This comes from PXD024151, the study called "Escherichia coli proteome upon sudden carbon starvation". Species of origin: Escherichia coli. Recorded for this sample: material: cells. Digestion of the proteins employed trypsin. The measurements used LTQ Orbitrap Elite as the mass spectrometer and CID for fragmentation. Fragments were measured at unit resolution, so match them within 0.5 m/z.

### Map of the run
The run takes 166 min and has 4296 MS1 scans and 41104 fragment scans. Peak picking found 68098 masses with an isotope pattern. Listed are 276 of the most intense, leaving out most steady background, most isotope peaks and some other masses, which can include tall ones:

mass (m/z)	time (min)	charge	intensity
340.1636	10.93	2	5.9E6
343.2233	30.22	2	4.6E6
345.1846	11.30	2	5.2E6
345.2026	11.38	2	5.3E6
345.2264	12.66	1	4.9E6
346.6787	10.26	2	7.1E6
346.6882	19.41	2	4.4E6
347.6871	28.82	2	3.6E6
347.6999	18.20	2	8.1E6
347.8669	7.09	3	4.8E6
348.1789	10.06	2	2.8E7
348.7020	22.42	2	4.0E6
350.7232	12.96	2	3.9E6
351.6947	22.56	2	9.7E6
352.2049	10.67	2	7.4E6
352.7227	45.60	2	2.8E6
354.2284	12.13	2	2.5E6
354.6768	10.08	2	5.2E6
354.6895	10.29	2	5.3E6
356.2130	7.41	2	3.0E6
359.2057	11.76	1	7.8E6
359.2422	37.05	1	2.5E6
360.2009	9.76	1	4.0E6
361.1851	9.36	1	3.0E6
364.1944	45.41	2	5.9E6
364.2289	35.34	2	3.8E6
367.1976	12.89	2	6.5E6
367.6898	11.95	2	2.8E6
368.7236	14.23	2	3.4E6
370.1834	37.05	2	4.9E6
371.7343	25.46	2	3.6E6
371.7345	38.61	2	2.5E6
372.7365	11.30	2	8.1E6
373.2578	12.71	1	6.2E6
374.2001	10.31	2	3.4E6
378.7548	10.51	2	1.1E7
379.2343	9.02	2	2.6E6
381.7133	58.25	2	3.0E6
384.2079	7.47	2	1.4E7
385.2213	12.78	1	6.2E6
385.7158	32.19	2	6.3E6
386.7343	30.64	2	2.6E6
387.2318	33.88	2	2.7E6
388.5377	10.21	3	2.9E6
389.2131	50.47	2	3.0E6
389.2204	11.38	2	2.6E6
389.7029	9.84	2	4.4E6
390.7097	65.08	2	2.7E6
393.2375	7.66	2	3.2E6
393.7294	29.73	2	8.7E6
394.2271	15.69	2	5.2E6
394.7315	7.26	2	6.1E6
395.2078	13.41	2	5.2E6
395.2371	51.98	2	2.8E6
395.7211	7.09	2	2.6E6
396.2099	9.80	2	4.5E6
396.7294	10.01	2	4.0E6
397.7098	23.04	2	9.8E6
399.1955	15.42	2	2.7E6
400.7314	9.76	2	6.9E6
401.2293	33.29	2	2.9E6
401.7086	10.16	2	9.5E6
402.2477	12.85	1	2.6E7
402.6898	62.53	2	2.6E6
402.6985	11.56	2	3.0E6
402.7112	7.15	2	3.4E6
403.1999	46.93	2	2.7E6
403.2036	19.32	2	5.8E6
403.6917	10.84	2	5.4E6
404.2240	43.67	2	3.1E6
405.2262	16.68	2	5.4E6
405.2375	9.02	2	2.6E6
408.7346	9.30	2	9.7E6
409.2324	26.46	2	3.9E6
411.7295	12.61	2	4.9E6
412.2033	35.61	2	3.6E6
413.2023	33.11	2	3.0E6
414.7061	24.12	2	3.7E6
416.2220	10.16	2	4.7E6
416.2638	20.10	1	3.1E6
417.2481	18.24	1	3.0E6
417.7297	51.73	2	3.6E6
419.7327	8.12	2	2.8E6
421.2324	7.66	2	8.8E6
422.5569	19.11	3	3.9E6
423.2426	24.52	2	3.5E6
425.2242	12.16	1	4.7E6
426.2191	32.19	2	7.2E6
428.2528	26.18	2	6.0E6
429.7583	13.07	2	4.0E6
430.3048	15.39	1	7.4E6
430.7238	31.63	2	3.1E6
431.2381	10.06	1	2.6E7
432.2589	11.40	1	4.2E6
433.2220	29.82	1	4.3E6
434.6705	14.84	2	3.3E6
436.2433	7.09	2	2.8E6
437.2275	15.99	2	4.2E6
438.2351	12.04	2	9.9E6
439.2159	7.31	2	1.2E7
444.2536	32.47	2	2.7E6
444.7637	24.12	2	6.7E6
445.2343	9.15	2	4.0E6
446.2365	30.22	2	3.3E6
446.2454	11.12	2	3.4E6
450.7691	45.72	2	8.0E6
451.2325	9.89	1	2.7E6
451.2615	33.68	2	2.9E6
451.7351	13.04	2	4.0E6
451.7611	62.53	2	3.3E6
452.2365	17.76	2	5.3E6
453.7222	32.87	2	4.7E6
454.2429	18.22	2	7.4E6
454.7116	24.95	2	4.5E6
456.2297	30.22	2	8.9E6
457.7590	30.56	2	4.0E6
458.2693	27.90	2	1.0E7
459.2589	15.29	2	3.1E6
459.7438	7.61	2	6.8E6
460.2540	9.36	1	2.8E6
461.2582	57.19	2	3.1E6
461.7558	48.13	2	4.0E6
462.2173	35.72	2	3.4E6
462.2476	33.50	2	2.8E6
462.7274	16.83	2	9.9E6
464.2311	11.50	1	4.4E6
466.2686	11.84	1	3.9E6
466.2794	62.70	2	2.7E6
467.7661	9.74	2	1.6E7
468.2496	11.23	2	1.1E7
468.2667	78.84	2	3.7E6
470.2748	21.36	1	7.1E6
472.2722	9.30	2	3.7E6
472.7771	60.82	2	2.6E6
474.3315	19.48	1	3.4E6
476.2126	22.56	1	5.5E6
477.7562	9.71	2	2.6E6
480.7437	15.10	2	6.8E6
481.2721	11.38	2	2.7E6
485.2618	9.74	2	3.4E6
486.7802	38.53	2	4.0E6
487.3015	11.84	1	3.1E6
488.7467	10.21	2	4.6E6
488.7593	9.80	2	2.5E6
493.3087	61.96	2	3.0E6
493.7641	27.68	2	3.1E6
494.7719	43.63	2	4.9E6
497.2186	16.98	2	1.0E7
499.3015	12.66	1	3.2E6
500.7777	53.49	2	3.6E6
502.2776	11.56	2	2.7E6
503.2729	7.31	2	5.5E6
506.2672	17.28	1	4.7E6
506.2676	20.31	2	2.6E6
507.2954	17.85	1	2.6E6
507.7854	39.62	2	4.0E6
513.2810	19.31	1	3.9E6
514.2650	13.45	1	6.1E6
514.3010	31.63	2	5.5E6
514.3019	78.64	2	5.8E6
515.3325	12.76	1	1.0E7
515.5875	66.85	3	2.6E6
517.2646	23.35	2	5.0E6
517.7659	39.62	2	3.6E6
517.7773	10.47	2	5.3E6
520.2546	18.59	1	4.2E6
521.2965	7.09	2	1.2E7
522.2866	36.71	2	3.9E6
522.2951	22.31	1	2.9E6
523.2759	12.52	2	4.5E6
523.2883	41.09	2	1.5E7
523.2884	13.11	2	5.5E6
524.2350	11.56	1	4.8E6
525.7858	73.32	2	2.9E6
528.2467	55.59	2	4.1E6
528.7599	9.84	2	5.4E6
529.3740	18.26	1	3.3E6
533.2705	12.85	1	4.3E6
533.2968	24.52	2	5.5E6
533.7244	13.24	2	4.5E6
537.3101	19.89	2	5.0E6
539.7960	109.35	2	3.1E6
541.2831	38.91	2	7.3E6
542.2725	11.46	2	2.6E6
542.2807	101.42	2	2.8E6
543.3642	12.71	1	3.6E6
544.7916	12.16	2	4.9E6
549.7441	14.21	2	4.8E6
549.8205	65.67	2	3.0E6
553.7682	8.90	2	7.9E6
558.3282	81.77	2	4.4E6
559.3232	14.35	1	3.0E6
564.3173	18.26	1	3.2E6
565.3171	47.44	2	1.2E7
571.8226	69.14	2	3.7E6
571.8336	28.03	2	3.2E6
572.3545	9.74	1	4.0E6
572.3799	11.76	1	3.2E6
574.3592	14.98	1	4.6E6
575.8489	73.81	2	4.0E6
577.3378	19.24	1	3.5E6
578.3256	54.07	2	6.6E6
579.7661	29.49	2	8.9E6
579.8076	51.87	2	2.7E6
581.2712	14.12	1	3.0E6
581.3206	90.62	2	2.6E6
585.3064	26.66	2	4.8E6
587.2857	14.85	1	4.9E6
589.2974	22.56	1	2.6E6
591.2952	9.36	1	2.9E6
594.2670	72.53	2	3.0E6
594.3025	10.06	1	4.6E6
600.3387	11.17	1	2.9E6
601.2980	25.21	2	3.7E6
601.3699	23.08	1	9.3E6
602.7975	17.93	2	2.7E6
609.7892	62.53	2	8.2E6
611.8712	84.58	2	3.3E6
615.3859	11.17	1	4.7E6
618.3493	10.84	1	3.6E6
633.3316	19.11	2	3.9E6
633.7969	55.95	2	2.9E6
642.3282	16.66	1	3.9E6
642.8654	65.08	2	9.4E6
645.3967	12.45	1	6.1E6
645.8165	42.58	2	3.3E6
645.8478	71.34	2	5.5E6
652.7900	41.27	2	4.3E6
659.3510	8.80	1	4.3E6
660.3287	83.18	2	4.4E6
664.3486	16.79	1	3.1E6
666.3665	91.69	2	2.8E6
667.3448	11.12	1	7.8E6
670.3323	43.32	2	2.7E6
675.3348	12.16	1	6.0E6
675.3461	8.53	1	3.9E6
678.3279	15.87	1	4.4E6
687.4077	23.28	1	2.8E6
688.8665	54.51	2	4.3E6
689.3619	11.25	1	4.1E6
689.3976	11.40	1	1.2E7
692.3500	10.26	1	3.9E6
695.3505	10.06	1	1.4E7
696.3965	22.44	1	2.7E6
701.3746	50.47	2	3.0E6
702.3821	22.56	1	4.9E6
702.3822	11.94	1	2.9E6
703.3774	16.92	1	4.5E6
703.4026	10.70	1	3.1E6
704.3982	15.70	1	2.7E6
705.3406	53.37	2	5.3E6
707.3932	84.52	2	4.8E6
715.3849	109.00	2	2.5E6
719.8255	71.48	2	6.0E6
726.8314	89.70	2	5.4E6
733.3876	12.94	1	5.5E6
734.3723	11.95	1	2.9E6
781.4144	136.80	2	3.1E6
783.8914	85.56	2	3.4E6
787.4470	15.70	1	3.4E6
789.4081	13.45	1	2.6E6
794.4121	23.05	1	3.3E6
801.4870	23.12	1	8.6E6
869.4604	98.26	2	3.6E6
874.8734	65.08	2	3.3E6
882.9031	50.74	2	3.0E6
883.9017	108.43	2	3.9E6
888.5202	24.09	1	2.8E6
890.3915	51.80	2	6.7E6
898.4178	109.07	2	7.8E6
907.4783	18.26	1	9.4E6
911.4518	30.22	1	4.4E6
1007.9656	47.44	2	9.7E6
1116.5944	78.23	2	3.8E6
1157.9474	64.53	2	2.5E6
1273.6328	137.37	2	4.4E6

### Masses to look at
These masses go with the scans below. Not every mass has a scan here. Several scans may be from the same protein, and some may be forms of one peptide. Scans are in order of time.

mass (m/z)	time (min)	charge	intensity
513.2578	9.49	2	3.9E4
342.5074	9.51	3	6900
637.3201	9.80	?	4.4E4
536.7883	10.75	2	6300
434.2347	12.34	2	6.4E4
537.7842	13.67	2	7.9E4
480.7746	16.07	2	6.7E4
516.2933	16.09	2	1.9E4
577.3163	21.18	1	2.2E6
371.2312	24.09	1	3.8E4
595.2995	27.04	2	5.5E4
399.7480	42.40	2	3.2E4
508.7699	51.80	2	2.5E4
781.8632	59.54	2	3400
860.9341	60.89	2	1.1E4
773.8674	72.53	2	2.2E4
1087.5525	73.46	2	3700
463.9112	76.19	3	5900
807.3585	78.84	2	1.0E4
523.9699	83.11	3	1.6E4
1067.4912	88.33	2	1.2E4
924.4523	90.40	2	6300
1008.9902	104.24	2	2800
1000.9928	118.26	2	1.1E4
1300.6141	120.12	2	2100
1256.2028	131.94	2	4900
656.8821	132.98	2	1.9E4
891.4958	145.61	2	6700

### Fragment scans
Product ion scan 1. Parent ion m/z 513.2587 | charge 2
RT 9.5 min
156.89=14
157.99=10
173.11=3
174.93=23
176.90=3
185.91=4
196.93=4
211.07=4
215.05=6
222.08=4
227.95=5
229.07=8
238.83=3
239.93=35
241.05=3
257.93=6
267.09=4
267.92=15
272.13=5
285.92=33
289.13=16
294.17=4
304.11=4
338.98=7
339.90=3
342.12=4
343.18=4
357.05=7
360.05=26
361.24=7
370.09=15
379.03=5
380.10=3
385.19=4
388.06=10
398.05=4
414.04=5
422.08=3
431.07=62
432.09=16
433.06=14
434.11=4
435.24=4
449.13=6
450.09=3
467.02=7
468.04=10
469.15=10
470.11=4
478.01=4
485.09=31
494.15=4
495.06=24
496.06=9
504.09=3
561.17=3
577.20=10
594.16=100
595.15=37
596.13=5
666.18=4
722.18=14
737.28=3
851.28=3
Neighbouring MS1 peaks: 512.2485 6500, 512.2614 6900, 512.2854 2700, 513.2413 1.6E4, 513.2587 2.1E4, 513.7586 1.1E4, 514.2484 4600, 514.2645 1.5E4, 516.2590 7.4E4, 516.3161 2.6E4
Assignment: SSEKYAAGGR (0.99)
Interpreted peaks: 156.89 (b2-H2O), 174.93 (b2 or y1), 215.05 (y2-NH3), 285.92 (b3-H2O), 289.13 (y3), 304.11 (b3), 342.12 (y4-H2O), 360.05 (y4), 361.24 (y4 iso1), 431.07 (y5), 432.09 (b4), 577.20 (b5-H2O or y6-NH3), 594.16 (y6), 666.18 (b6), 722.18 (y7), 737.28 (b7)

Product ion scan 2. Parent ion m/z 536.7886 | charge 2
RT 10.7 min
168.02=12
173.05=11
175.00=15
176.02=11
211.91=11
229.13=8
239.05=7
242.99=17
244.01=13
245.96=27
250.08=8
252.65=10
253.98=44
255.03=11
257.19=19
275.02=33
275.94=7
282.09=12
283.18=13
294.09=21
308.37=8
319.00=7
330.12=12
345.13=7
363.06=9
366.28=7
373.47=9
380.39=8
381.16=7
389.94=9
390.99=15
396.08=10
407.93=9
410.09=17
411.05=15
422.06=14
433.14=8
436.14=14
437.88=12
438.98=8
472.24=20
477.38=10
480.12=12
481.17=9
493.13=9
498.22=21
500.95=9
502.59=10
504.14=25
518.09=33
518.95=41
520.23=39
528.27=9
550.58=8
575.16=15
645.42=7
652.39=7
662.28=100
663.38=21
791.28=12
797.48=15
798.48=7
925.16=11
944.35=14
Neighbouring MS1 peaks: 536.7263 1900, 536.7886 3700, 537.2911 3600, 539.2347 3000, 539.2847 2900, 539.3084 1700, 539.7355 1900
Assignment: (-17.03)-QGIESATQKK (0.99)
Interpreted peaks: 253.98 (a3), 275.02 (y2), 282.09 (b3), 396.08 (y7²⁺), 411.05 (b4), 480.12 (b5-H2O), 498.22 (b5), 504.14 (y4), 575.16 (y5), 662.28 (y6), 663.38 (y6 iso1), 791.28 (y7), 944.35 (y9-NH3)

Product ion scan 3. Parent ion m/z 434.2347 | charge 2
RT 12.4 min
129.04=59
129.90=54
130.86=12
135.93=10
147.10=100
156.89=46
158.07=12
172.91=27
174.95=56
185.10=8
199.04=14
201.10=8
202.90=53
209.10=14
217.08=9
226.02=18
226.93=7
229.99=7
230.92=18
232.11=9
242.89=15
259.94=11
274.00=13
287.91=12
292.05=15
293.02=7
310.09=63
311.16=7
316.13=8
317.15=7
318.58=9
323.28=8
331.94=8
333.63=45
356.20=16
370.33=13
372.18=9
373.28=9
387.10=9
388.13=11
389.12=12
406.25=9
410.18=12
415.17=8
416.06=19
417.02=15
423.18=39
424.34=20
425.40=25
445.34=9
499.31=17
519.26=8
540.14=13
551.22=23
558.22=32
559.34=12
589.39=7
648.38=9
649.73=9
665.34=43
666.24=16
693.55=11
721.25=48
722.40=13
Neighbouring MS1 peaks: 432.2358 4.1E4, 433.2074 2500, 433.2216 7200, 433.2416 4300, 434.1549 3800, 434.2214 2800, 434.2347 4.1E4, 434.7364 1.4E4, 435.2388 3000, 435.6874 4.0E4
Assignment: SDNKLYK (0.99)
Interpreted peaks: 129.04 (y1-H2O), 135.93 (imm(Y)), 147.10 (y1), 174.95 (a2), 185.10 (b2-H2O), 202.90 (b2), 292.05 (y2-H2O), 310.09 (y2), 333.63 (y5²⁺), 423.18 (y3), 425.40 (precursor-H2O²⁺), 540.14 (b5-H2O), 551.22 (y4), 558.22 (b5), 559.34 (b5 iso1), 665.34 (y5), 666.24 (y5 iso1), 721.25 (b6), 722.40 (b6 iso1)

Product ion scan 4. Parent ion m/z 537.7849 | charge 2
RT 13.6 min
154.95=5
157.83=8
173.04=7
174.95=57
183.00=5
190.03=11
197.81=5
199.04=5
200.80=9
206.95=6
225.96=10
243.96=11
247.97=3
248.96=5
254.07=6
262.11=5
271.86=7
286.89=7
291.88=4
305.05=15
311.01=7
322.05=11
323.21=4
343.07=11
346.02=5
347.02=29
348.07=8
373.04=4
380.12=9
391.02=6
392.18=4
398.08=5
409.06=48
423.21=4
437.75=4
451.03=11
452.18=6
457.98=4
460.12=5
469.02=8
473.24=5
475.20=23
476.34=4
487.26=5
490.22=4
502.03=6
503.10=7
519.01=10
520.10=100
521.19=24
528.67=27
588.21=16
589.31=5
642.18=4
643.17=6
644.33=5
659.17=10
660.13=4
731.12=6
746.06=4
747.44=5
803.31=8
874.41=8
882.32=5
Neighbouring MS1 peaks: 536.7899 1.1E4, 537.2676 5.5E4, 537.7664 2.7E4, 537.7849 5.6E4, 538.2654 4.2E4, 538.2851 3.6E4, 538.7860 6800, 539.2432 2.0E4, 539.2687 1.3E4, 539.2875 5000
Assignment: EAAGSALKGDR (0.99)
Interpreted peaks: 173.04 (a2), 174.95 (y1), 183.00 (b2-H2O), 243.96 (a3), 254.07 (b3-H2O), 311.01 (b4-H2O), 347.02 (y3), 398.08 (b5-H2O), 469.02 (b6-H2O), 475.20 (y4), 476.34 (y4 iso1), 528.67 (precursor-H2O²⁺), 588.21 (y5), 589.31 (y5 iso1), 642.18 (y6-NH3), 659.17 (y6), 660.13 (y6 iso1), 803.31 (y8), 874.41 (y9), 882.32 (b10-H2O)

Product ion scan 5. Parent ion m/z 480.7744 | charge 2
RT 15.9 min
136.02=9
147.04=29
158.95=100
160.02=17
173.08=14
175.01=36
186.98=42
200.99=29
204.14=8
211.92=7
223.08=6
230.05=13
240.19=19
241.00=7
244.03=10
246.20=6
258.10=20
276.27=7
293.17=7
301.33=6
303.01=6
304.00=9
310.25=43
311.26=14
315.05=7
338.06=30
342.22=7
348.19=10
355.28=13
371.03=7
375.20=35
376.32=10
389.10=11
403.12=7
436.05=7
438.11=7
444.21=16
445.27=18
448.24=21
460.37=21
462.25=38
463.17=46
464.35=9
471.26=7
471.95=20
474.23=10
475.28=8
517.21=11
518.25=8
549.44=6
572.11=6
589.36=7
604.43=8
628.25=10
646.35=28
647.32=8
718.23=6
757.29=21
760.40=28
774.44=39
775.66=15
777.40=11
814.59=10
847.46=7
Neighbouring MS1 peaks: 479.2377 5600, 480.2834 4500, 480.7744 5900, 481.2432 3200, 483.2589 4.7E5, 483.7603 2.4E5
Assignment: SVQEKLEK (0.99)
Interpreted peaks: 147.04 (y1), 158.95 (a2), 186.98 (b2), 258.10 (y2-H2O), 276.27 (y2), 315.05 (b3), 389.10 (y3), 444.21 (b4), 471.95 (precursor-H2O²⁺), 517.21 (y4), 646.35 (y5), 647.32 (y5 iso1), 774.44 (y6)

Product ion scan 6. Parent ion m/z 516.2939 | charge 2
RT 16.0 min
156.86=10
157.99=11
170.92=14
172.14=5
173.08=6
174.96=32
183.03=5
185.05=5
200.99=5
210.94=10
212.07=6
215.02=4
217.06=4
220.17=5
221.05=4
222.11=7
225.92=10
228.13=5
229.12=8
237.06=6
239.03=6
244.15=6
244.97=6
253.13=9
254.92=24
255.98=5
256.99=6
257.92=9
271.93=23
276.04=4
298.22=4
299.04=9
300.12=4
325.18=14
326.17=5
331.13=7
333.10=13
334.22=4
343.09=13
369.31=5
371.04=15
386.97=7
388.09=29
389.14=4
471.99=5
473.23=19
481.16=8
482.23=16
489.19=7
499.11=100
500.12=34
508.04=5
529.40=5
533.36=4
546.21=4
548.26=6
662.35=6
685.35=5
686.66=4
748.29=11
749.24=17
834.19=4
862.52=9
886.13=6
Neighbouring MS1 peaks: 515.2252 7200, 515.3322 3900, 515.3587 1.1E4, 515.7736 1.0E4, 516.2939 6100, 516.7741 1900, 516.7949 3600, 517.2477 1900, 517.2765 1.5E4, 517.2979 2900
Assignment: VALSKAEGEK (0.95)
Interpreted peaks: 170.92 (b2), 257.92 (y2-H2O or y5-H2O²⁺), 276.04 (y2), 333.10 (y3), 343.09 (a4), 371.04 (b4), 481.16 (b5-H2O), 482.23 (b5-NH3), 499.11 (b5), 500.12 (b5 iso1), 748.29 (y7)

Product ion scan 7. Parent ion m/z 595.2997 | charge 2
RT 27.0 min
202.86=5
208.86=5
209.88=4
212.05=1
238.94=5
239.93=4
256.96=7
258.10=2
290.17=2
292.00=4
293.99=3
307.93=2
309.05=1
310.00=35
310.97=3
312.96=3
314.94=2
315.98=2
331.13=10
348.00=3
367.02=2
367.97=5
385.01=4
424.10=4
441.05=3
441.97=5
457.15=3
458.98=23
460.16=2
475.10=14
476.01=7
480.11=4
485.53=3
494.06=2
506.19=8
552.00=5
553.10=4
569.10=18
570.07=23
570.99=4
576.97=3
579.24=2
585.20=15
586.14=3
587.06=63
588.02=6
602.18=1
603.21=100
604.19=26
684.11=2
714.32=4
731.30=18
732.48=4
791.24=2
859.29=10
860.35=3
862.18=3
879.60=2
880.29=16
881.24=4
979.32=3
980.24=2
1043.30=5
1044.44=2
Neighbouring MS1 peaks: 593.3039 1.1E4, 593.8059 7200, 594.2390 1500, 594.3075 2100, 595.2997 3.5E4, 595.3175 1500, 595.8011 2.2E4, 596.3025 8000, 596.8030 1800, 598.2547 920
Assignment: SDQQQPPVYK (0.99)
Interpreted peaks: 202.86 (b2), 292.00 (y2-H2O), 310.00 (y2), 312.96 (b3-H2O), 331.13 (b3), 441.05 (b4-H2O), 441.97 (b4-NH3), 458.98 (b4), 460.16 (b4 iso1), 494.06 (y8²⁺), 506.19 (y4), 569.10 (b5-H2O), 570.07 (b5-NH3), 570.99 (b5-NH3 iso1), 585.20 (y5-H2O), 587.06 (b5), 588.02 (b5 iso1), 603.21 (y5), 604.19 (y5 iso1), 684.11 (b6), 731.30 (y6), 732.48 (y6 iso1), 859.29 (y7), 860.35 (y7 iso1), 862.18 (b8-H2O), 880.29 (b8), 881.24 (b8 iso1), 1043.30 (b9), 1044.44 (b9 iso1)

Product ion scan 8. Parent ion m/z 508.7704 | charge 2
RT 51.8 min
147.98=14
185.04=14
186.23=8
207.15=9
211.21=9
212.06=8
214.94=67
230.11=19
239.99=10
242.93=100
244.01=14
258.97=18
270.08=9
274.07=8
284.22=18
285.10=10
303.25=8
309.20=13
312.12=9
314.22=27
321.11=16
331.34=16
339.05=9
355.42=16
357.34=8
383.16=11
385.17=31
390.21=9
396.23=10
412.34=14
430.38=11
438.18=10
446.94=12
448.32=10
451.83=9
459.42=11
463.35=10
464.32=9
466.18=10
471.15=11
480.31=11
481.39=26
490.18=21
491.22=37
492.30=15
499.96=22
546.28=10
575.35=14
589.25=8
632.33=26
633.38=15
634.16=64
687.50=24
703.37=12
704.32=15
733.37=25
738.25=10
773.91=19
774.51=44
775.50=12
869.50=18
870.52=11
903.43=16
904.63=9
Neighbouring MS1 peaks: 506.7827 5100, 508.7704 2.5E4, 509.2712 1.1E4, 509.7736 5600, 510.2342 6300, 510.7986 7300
Assignment: LEAENEALK (0.98)
Interpreted peaks: 214.94 (a2), 242.93 (b2), 314.22 (b3), 331.34 (y3), 499.96 (precursor-H2O²⁺), 703.37 (y6), 774.51 (y7), 775.50 (y7 iso1), 903.43 (y8), 904.63 (y8 iso1)

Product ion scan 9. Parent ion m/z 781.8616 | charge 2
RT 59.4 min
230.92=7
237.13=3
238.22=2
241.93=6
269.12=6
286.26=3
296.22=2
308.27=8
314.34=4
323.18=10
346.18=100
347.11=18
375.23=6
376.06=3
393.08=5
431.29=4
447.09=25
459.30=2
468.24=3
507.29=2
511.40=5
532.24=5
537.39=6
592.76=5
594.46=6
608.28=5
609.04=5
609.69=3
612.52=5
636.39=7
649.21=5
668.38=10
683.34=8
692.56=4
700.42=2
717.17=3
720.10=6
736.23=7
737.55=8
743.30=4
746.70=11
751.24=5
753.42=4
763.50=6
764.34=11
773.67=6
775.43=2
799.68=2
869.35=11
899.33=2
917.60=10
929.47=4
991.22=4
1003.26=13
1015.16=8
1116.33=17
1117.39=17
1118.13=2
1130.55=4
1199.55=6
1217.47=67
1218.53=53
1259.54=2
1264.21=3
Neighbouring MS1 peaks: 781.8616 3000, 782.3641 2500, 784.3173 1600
Assignment: AM(+15.99)SQNLRGELTPDD (0.80)
Interpreted peaks: 230.92 (y2-H2O), 346.18 (y3), 447.09 (y4), 746.70 (y13²⁺), 1003.26 (b9), 1015.16 (y9), 1116.33 (b10), 1199.55 (b11-H2O), 1217.47 (b11), 1218.53 (b11 iso1)

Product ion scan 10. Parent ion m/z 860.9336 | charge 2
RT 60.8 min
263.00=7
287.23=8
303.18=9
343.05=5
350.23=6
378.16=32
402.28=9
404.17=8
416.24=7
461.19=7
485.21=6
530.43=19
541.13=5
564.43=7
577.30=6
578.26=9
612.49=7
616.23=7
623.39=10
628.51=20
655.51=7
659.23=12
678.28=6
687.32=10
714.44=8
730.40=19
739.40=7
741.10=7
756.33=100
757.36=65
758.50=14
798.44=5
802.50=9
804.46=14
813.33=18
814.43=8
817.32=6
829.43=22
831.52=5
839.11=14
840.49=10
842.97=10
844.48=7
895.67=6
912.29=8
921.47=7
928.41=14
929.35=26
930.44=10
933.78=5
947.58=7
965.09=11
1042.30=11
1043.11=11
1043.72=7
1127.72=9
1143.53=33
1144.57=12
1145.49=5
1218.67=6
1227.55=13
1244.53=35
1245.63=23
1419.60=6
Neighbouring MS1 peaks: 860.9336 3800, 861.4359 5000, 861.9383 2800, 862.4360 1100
Assignment: DFDVTTNATPEQVRK (0.99)
Interpreted peaks: 263.00 (b2), 303.18 (y2), 350.23 (a3), 378.16 (b3), 402.28 (y3), 530.43 (y4), 578.26 (b5), 659.23 (y5), 739.40 (y6-NH3), 756.33 (y6), 928.41 (y8), 965.09 (b9), 1042.30 (y9), 1143.53 (y10), 1144.57 (y10 iso1), 1227.55 (y11-NH3), 1244.53 (y11), 1245.63 (y11 iso1)

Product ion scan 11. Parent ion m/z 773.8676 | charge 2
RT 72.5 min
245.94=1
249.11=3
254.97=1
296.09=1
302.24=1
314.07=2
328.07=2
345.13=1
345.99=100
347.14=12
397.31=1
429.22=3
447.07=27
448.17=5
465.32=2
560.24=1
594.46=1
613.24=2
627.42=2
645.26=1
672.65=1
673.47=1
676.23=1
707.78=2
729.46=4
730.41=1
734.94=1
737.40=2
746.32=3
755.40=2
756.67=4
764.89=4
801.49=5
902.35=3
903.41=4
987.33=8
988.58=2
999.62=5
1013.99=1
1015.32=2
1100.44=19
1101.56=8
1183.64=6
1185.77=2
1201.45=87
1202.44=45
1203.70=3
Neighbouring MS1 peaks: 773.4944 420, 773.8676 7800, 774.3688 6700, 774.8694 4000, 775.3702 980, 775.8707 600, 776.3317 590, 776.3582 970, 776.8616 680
Assignment: AMSQNLRGELTPDD (0.99)
Interpreted peaks: 249.11 (y2), 328.07 (y3-H2O), 345.99 (y3), 447.07 (y4), 448.17 (y4 iso1), 746.32 (y7), 764.89 (precursor-H2O²⁺), 801.49 (b7), 902.35 (y8), 987.33 (b9), 1100.44 (b10), 1101.56 (b10 iso1), 1183.64 (b11-H2O), 1201.45 (b11), 1202.44 (b11 iso1)

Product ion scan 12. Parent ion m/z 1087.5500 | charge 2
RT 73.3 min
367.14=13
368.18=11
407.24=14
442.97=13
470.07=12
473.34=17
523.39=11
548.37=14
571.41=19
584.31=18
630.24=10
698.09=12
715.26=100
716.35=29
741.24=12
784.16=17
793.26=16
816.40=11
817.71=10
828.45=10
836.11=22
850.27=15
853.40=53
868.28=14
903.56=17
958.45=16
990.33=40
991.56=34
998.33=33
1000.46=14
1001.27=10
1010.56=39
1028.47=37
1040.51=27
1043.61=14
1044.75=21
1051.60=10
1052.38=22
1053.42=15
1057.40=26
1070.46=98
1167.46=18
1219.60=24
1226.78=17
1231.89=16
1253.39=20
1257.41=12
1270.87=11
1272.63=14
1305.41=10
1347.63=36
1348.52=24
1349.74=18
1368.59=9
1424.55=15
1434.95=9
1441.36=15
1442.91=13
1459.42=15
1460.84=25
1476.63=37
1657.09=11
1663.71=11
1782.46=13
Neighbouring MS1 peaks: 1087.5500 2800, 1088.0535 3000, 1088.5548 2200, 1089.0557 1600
Assignment: LEAAWQQQQTSSTPAATVTR (0.90)
Interpreted peaks: 367.14 (b4-H2O), 571.41 (b5), 715.26 (y7), 716.35 (y7 iso1), 816.40 (y8), 903.56 (y9), 990.33 (y10), 1167.46 (b10-NH3), 1219.60 (y12), 1347.63 (y13), 1348.52 (y13 iso1)

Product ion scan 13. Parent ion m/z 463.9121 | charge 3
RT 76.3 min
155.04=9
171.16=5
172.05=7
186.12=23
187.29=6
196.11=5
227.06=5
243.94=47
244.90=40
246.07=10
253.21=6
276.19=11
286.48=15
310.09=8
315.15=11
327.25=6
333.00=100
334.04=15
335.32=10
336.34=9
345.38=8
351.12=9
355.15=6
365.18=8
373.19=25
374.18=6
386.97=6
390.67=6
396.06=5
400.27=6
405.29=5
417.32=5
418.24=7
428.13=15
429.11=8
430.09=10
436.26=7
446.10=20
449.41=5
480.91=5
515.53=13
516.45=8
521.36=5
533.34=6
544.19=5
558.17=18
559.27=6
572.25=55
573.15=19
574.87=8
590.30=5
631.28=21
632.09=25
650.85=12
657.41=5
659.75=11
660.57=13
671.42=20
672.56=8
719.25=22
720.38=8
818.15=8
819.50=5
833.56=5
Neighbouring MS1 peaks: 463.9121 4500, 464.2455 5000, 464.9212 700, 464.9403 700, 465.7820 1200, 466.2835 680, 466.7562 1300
Assignment: AGDEGKLFGS(-18.01)IGTR (0.75)
Interpreted peaks: 243.94 (b3), 276.19 (y2), 333.00 (y3), 355.15 (b4-H2O), 373.19 (b4), 374.18 (b4 iso1), 428.13 (y4-H2O), 430.09 (b5), 446.10 (y4), 480.91 (y9²⁺), 558.17 (b6), 559.27 (b6 iso1), 572.25 (y6), 573.15 (y6 iso1), 631.28 (y12²⁺), 659.75 (y13²⁺), 671.42 (b7), 672.56 (b7 iso1), 719.25 (y7), 720.38 (y7 iso1)

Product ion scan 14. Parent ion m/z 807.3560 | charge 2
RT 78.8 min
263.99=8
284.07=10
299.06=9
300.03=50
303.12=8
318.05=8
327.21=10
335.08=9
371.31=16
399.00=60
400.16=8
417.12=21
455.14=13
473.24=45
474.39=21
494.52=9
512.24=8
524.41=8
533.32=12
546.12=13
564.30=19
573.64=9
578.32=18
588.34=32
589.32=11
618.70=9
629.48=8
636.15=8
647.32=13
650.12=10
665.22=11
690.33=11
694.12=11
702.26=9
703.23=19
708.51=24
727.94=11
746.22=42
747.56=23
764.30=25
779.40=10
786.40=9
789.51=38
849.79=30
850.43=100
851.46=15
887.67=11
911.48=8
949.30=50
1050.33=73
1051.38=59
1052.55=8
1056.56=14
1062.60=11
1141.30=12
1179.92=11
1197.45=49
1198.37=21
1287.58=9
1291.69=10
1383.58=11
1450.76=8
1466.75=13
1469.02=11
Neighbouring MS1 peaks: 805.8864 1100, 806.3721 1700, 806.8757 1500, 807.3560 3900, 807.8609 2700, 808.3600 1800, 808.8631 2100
Assignment: DDSVFTVM(+15.99)DDPASAK (0.99)
Interpreted peaks: 300.03 (b3-H2O), 318.05 (b3), 399.00 (b4-H2O), 400.16 (b4-H2O iso1), 417.12 (b4), 455.14 (y5-H2O), 473.24 (y5), 546.12 (b5-H2O), 564.30 (b5), 588.34 (y6), 589.32 (y6 iso1), 647.32 (b6-H2O), 665.22 (b6), 703.23 (y7), 746.22 (b7-H2O), 764.30 (b7), 850.43 (y8), 851.46 (y8 iso1), 911.48 (b8), 949.30 (y9), 1050.33 (y10), 1051.38 (y10 iso1), 1141.30 (b10), 1197.45 (y11), 1198.37 (y11 iso1), 1383.58 (y13)

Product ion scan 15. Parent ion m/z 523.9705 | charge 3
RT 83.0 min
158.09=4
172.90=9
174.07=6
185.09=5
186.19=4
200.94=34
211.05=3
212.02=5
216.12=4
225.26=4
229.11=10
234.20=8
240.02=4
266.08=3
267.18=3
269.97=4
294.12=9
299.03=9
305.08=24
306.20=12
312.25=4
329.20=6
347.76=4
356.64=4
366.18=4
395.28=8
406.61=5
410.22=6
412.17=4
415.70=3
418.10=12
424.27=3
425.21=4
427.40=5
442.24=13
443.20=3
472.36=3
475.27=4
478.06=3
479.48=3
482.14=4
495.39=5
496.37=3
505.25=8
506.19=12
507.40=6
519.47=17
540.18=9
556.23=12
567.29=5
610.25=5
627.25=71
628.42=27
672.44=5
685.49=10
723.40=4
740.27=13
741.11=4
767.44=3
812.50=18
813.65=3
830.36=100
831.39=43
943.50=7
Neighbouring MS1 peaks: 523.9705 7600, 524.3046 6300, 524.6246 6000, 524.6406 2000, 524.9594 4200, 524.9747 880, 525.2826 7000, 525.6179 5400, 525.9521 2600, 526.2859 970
Assignment: AEKINALET(-18.01)VTIASK (0.60); or AEKINALE(-18.01)TVTIASK (0.25)
Interpreted peaks for the leading candidate: 172.90 (a2), 200.94 (b2), 216.12 (y2-H2O), 234.20 (y2), 305.08 (y3), 329.20 (b3), 415.70 (y8²⁺), 418.10 (y4), 424.27 (b4-H2O), 425.21 (b4-NH3), 442.24 (b4), 443.20 (b4 iso1), 472.36 (y9²⁺), 519.47 (y5), 556.23 (b5), 610.25 (b6-NH3), 627.25 (b6), 628.42 (b6 iso1), 685.49 (y13²⁺), 740.27 (b7), 741.11 (b7 iso1), 830.36 (y8), 831.39 (y8 iso1), 943.50 (y9)

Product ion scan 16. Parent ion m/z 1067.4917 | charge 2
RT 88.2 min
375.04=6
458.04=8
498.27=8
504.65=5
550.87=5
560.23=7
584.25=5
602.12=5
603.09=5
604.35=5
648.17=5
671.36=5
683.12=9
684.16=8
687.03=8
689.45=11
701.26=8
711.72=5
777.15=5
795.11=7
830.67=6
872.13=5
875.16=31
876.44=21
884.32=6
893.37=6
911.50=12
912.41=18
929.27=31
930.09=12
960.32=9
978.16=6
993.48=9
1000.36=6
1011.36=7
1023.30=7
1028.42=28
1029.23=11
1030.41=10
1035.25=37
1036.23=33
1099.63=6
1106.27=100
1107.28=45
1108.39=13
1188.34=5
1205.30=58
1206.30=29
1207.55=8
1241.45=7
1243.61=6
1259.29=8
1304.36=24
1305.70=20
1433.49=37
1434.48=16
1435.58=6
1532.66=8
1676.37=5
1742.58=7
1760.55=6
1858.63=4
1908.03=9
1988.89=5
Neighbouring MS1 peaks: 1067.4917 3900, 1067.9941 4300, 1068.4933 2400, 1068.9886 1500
Assignment: NLDDGSVEVVAC(+57.02)GEEGQVEK (0.99)
Interpreted peaks: 375.04 (y3), 458.04 (b4), 560.23 (y5), 584.25 (b6-H2O), 602.12 (b6), 671.36 (y6-H2O), 683.12 (b7-H2O), 689.45 (y6), 701.26 (b7), 875.16 (y8), 912.41 (b9-NH3), 929.27 (b9), 930.09 (b9 iso1), 1000.36 (a10), 1011.36 (b10-NH3), 1028.42 (b10), 1029.23 (b10 iso1), 1035.25 (y9), 1106.27 (y10), 1107.28 (y10 iso1), 1188.34 (y11-NH3), 1205.30 (y11), 1206.30 (y11 iso1), 1241.45 (b12-H2O), 1259.29 (b12), 1304.36 (y12), 1433.49 (y13), 1434.48 (y13 iso1), 1532.66 (y14), 1742.58 (b17-NH3), 1858.63 (b18)

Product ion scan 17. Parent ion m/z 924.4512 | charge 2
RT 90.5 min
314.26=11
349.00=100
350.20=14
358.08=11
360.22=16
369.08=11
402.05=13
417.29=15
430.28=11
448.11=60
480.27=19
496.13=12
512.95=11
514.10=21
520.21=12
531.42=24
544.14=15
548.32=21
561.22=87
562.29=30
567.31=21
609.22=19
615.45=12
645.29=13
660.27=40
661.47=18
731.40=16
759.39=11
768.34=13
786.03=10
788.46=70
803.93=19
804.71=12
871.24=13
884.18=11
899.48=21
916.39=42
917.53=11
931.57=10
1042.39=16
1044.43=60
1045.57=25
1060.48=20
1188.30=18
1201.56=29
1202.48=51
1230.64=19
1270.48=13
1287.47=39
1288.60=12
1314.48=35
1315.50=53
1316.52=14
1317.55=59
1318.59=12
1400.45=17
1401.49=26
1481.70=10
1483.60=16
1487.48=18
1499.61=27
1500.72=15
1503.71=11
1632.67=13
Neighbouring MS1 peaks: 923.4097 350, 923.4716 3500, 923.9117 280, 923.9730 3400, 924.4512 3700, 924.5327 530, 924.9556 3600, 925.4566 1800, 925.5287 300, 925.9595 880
Assignment: SQEGESWQQGAVLVSSR (0.99)
Interpreted peaks: 349.00 (y3), 350.20 (y3 iso1), 402.05 (b4), 448.11 (y4), 514.10 (b5-NH3), 544.14 (y5-NH3), 561.22 (y5), 562.29 (y5 iso1), 660.27 (y6), 661.47 (y6 iso1), 731.40 (y7), 788.46 (y8), 916.39 (y9), 917.53 (y9 iso1), 1042.39 (b9-H2O), 1044.43 (y10), 1045.57 (y10 iso1), 1188.30 (b11), 1230.64 (y11), 1270.48 (b12-NH3), 1287.47 (b12), 1288.60 (b12 iso1), 1317.55 (y12), 1318.59 (y12 iso1), 1400.45 (b13), 1499.61 (b14), 1500.72 (b14 iso1), 1503.71 (y14), 1632.67 (y15)

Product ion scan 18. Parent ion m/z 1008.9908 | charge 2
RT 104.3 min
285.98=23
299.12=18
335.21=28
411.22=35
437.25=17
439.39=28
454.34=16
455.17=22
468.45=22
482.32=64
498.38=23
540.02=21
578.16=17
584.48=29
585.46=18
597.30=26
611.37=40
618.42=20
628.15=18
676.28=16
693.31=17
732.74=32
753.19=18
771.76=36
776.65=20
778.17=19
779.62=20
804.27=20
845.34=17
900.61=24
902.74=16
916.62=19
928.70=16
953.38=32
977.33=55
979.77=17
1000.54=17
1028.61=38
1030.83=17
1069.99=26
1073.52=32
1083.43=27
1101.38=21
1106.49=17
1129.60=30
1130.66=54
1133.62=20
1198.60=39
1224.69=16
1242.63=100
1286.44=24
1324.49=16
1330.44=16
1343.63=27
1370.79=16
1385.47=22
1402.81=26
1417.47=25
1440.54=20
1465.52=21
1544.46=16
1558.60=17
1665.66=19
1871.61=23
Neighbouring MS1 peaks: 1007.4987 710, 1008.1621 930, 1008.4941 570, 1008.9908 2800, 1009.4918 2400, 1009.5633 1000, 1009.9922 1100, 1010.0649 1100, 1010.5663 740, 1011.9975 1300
Assignment: (-17.03)-QALDAAGFKDTAIM(+15.99)SYSTK (0.99)
Interpreted peaks: 335.21 (y3), 411.22 (b4), 454.34 (a5), 482.32 (b5), 498.38 (y4), 732.74 (y13²⁺), 804.27 (y15²⁺), 845.34 (y7), 916.62 (y8), 953.38 (y18²⁺)

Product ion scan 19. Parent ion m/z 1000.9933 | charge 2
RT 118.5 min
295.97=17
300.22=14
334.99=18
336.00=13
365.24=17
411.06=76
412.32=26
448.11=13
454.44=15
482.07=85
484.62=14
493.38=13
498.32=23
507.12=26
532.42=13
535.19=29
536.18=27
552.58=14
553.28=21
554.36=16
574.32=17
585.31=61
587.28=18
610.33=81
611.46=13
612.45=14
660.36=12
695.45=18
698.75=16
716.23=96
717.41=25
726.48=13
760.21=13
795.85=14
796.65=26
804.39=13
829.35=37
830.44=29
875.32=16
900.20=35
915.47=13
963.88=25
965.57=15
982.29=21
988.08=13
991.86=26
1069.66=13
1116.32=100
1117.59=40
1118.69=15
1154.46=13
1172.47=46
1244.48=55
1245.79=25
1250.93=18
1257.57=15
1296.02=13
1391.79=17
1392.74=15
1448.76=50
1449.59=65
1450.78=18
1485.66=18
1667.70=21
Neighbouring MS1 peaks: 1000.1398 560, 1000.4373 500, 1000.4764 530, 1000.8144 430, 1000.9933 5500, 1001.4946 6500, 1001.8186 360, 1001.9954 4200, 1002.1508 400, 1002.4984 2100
Against scan 18, this peptide measures about 16.00 Da lighter. The peaks in common include that scan's b4, b5, y3 and y4. Moved by the same mass, divided by the ion's charge: that scan's y7 to 829.35, y8 to 900.20, y15²⁺ to 795.85.
Assignment: (-17.03)-QALDAAGFKDTAIMSYSTK (0.99)
Interpreted peaks: 295.97 (b3), 334.99 (y3), 411.06 (b4), 482.07 (b5), 498.32 (y4), 535.19 (b6-H2O), 553.28 (b6), 585.31 (y5), 610.33 (b7), 611.46 (b7 iso1), 716.23 (y6), 717.41 (y6 iso1), 760.21 (y14²⁺), 795.85 (y15²⁺), 829.35 (y7), 900.20 (y8), 982.29 (b10-H2O), 991.86 (precursor-H2O²⁺), 1116.32 (y10), 1154.46 (b12-H2O), 1172.47 (b12), 1244.48 (y11), 1257.57 (a13), 1391.79 (y12), 1392.74 (y12 iso1), 1448.76 (y13), 1485.66 (b15-H2O)

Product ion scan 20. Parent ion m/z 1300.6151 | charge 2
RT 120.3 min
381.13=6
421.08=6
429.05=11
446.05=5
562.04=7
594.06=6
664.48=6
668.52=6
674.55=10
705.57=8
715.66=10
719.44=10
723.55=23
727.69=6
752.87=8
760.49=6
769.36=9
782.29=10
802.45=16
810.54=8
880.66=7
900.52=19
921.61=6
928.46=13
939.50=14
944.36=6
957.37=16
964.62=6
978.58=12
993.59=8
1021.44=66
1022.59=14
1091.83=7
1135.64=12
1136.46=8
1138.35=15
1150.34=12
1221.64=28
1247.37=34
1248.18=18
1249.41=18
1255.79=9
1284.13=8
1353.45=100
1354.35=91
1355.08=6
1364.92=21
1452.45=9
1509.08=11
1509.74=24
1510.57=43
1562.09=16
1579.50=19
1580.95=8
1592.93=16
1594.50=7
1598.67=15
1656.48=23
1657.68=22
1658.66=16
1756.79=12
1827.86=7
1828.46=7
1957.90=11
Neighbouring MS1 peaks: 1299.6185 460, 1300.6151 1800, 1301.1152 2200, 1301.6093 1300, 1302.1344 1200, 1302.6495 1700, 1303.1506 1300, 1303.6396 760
Assignment: VIAYPTEAVFGVGC(+57.02)DPDSETAVM(+15.99)R (0.90)
Interpreted peaks: 421.08 (y3), 429.05 (b4-H2O), 944.36 (b9), 978.58 (y18²⁺), 1021.44 (y9), 1022.59 (y9 iso1), 1247.37 (b12), 1248.18 (b12 iso1), 1353.45 (y12), 1354.35 (y12 iso1), 1452.45 (y13), 1509.74 (y14), 1579.50 (b15), 1656.48 (y15), 1657.68 (y15 iso1)

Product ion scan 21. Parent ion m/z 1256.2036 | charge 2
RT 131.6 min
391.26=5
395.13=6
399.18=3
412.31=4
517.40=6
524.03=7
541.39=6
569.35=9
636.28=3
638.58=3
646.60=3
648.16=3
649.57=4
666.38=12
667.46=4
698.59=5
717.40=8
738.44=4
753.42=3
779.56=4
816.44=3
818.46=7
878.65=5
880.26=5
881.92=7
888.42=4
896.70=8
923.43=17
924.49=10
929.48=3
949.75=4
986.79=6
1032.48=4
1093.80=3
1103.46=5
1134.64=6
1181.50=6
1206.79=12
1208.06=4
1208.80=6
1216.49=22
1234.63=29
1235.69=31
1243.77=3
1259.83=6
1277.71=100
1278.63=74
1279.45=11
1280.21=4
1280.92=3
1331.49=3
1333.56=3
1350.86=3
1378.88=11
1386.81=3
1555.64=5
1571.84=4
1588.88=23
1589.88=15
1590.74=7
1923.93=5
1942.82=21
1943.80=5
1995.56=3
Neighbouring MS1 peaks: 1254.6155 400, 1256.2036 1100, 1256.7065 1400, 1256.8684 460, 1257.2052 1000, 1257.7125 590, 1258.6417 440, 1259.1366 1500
Assignment: AVLEGVPEQPLTPPPGIVTVNIDR (0.90)
Interpreted peaks: 395.13 (b4-H2O), 517.40 (y4), 541.39 (a6), 569.35 (b6), 666.38 (b7), 667.46 (b7 iso1), 717.40 (y6), 816.44 (y7), 923.43 (b9), 924.49 (b9 iso1), 929.48 (y8), 1234.63 (b12), 1259.83 (y12-H2O), 1277.71 (y12), 1278.63 (y12 iso1), 1378.88 (y13), 1571.84 (y15-NH3), 1588.88 (y15), 1589.88 (y15 iso1)

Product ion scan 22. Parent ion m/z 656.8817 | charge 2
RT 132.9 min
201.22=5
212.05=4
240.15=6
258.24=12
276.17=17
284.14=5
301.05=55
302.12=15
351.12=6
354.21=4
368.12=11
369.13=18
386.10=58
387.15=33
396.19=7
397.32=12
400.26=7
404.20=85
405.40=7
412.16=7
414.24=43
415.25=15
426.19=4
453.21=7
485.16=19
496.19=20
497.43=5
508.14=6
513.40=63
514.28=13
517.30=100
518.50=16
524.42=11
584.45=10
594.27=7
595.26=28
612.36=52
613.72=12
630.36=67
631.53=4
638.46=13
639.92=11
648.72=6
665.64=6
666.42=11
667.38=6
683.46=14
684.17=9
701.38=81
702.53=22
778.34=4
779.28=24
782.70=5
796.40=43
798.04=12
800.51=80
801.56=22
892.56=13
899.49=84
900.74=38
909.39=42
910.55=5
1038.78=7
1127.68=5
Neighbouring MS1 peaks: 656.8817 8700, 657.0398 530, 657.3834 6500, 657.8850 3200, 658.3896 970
Assignment: ANDIVVALLQEK (0.99)
Interpreted peaks: 276.17 (y2), 284.14 (b3-NH3), 301.05 (b3), 351.12 (y6²⁺), 396.19 (b4-H2O), 404.20 (y3), 414.24 (b4), 415.25 (b4 iso1), 485.16 (a5), 496.19 (b5-NH3), 513.40 (b5), 514.28 (b5 iso1), 517.30 (y4), 518.50 (y4 iso1), 594.27 (b6-H2O), 595.26 (b6-NH3), 612.36 (b6), 630.36 (y5), 631.53 (y5 iso1), 666.42 (b7-NH3), 667.38 (b7-NH3 iso1), 683.46 (b7 or y6-H2O), 701.38 (y6), 702.53 (y6 iso1), 778.34 (b8-H2O), 796.40 (b8), 800.51 (y7), 801.56 (y7 iso1), 892.56 (b9-NH3), 899.49 (y8), 909.39 (b9), 910.55 (b9 iso1), 1127.68 (y10)

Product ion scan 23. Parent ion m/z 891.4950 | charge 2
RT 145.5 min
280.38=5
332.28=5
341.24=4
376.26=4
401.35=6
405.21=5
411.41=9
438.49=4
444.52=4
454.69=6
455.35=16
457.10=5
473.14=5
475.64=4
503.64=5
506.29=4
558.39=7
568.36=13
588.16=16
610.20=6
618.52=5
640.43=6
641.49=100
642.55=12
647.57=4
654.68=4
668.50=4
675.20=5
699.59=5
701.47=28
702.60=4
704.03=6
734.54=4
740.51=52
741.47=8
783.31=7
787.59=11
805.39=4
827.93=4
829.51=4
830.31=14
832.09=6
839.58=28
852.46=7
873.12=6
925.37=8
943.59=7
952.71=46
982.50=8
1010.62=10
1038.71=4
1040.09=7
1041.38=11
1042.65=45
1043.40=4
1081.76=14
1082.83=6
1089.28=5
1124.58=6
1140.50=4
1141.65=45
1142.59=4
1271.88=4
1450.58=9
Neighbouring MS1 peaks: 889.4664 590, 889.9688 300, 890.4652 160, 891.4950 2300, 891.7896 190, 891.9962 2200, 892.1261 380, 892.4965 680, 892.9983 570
Assignment: (-17.03)-QTYPDLEIVVPLVNAK (0.99)
Interpreted peaks: 332.28 (y3), 376.26 (b3), 455.35 (b4-H2O), 473.14 (b4), 588.16 (b5), 641.49 (y6), 642.55 (y6 iso1), 701.47 (b6), 702.60 (b6 iso1), 704.03 (y13²⁺), 740.51 (y7), 741.47 (y7 iso1), 830.31 (b7), 839.58 (y8), 925.37 (b8-H2O), 943.59 (b8), 952.71 (y9), 1042.65 (b9), 1081.76 (y10), 1082.83 (y10 iso1), 1124.58 (b10-NH3), 1141.65 (b10), 1142.59 (b10 iso1)

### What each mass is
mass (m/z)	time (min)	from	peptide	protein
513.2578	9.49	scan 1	SSEKYAAGGR	ydiY
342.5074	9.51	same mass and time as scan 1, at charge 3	SSEKYAAGGR	ydiY
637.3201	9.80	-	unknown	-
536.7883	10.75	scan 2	(-17.03)-QGIESATQKK	yajQ
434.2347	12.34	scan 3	SDNKLYK	uspD
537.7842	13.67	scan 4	EAAGSALKGDR	hemB
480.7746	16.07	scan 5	SVQEKLEK	truA
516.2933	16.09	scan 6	VALSKAEGEK	ileS
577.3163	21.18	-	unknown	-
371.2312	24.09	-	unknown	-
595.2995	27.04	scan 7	SDQQQPPVYK	truA
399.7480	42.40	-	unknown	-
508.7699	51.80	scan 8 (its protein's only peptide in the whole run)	LEAENEALK	Uncharacterized protein (A0AAN1AER0) (rests on one peptide)
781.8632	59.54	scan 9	AM(+15.99)SQNLRGELTPDD (uncertain)	ansA, if the peptide is right
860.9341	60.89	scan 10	DFDVTTNATPEQVRK	pcnB
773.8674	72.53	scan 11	AMSQNLRGELTPDD	ansA
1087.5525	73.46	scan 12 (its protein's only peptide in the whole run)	LEAAWQQQQTSSTPAATVTR	ypdB (rests on one peptide)
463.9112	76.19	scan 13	AGDEGKLFGS(-18.01)IGTR (uncertain)	rplI, if the peptide is right
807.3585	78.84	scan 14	DDSVFTVM(+15.99)DDPASAK	ydiY
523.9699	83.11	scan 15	AEKINALET(-18.01)VTIASK (site uncertain)	rplI
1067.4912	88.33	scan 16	NLDDGSVEVVAC(+57.02)GEEGQVEK	yccX
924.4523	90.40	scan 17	SQEGESWQQGAVLVSSR	fdhD
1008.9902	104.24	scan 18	(-17.03)-QALDAAGFKDTAIM(+15.99)SYSTK	hemB
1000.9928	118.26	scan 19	(-17.03)-QALDAAGFKDTAIMSYSTK	hemB
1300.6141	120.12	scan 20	VIAYPTEAVFGVGC(+57.02)DPDSETAVM(+15.99)R	tsaC
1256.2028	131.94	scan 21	AVLEGVPEQPLTPPPGIVTVNIDR	mrcA
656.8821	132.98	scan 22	ANDIVVALLQEK	ileS
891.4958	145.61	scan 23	(-17.03)-QTYPDLEIVVPLVNAK	lpxB

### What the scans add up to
- Scans 1 and 14: 2 peptides of Uncharacterized protein YdiY (ydiY, P76206). These scans cover residues 26-40 and 94-103 of its 252 residues.
- Scans 4, 18 and 19: 2 peptides of Delta-aminolevulinic acid dehydratase (hemB, P0ACB2). These scans cover residues 177-195 and 206-216 of its 324 residues.
- Scans 5 and 7: 2 peptides of tRNA pseudouridine synthase A (truA, P65845). These scans cover residues 2-11 and 34-41 of its 270 residues.
- Scans 6 and 22: 2 peptides of Isoleucine--tRNA ligase (ileS, P00956). These scans cover residues 379-390 and 891-900 of its 938 residues.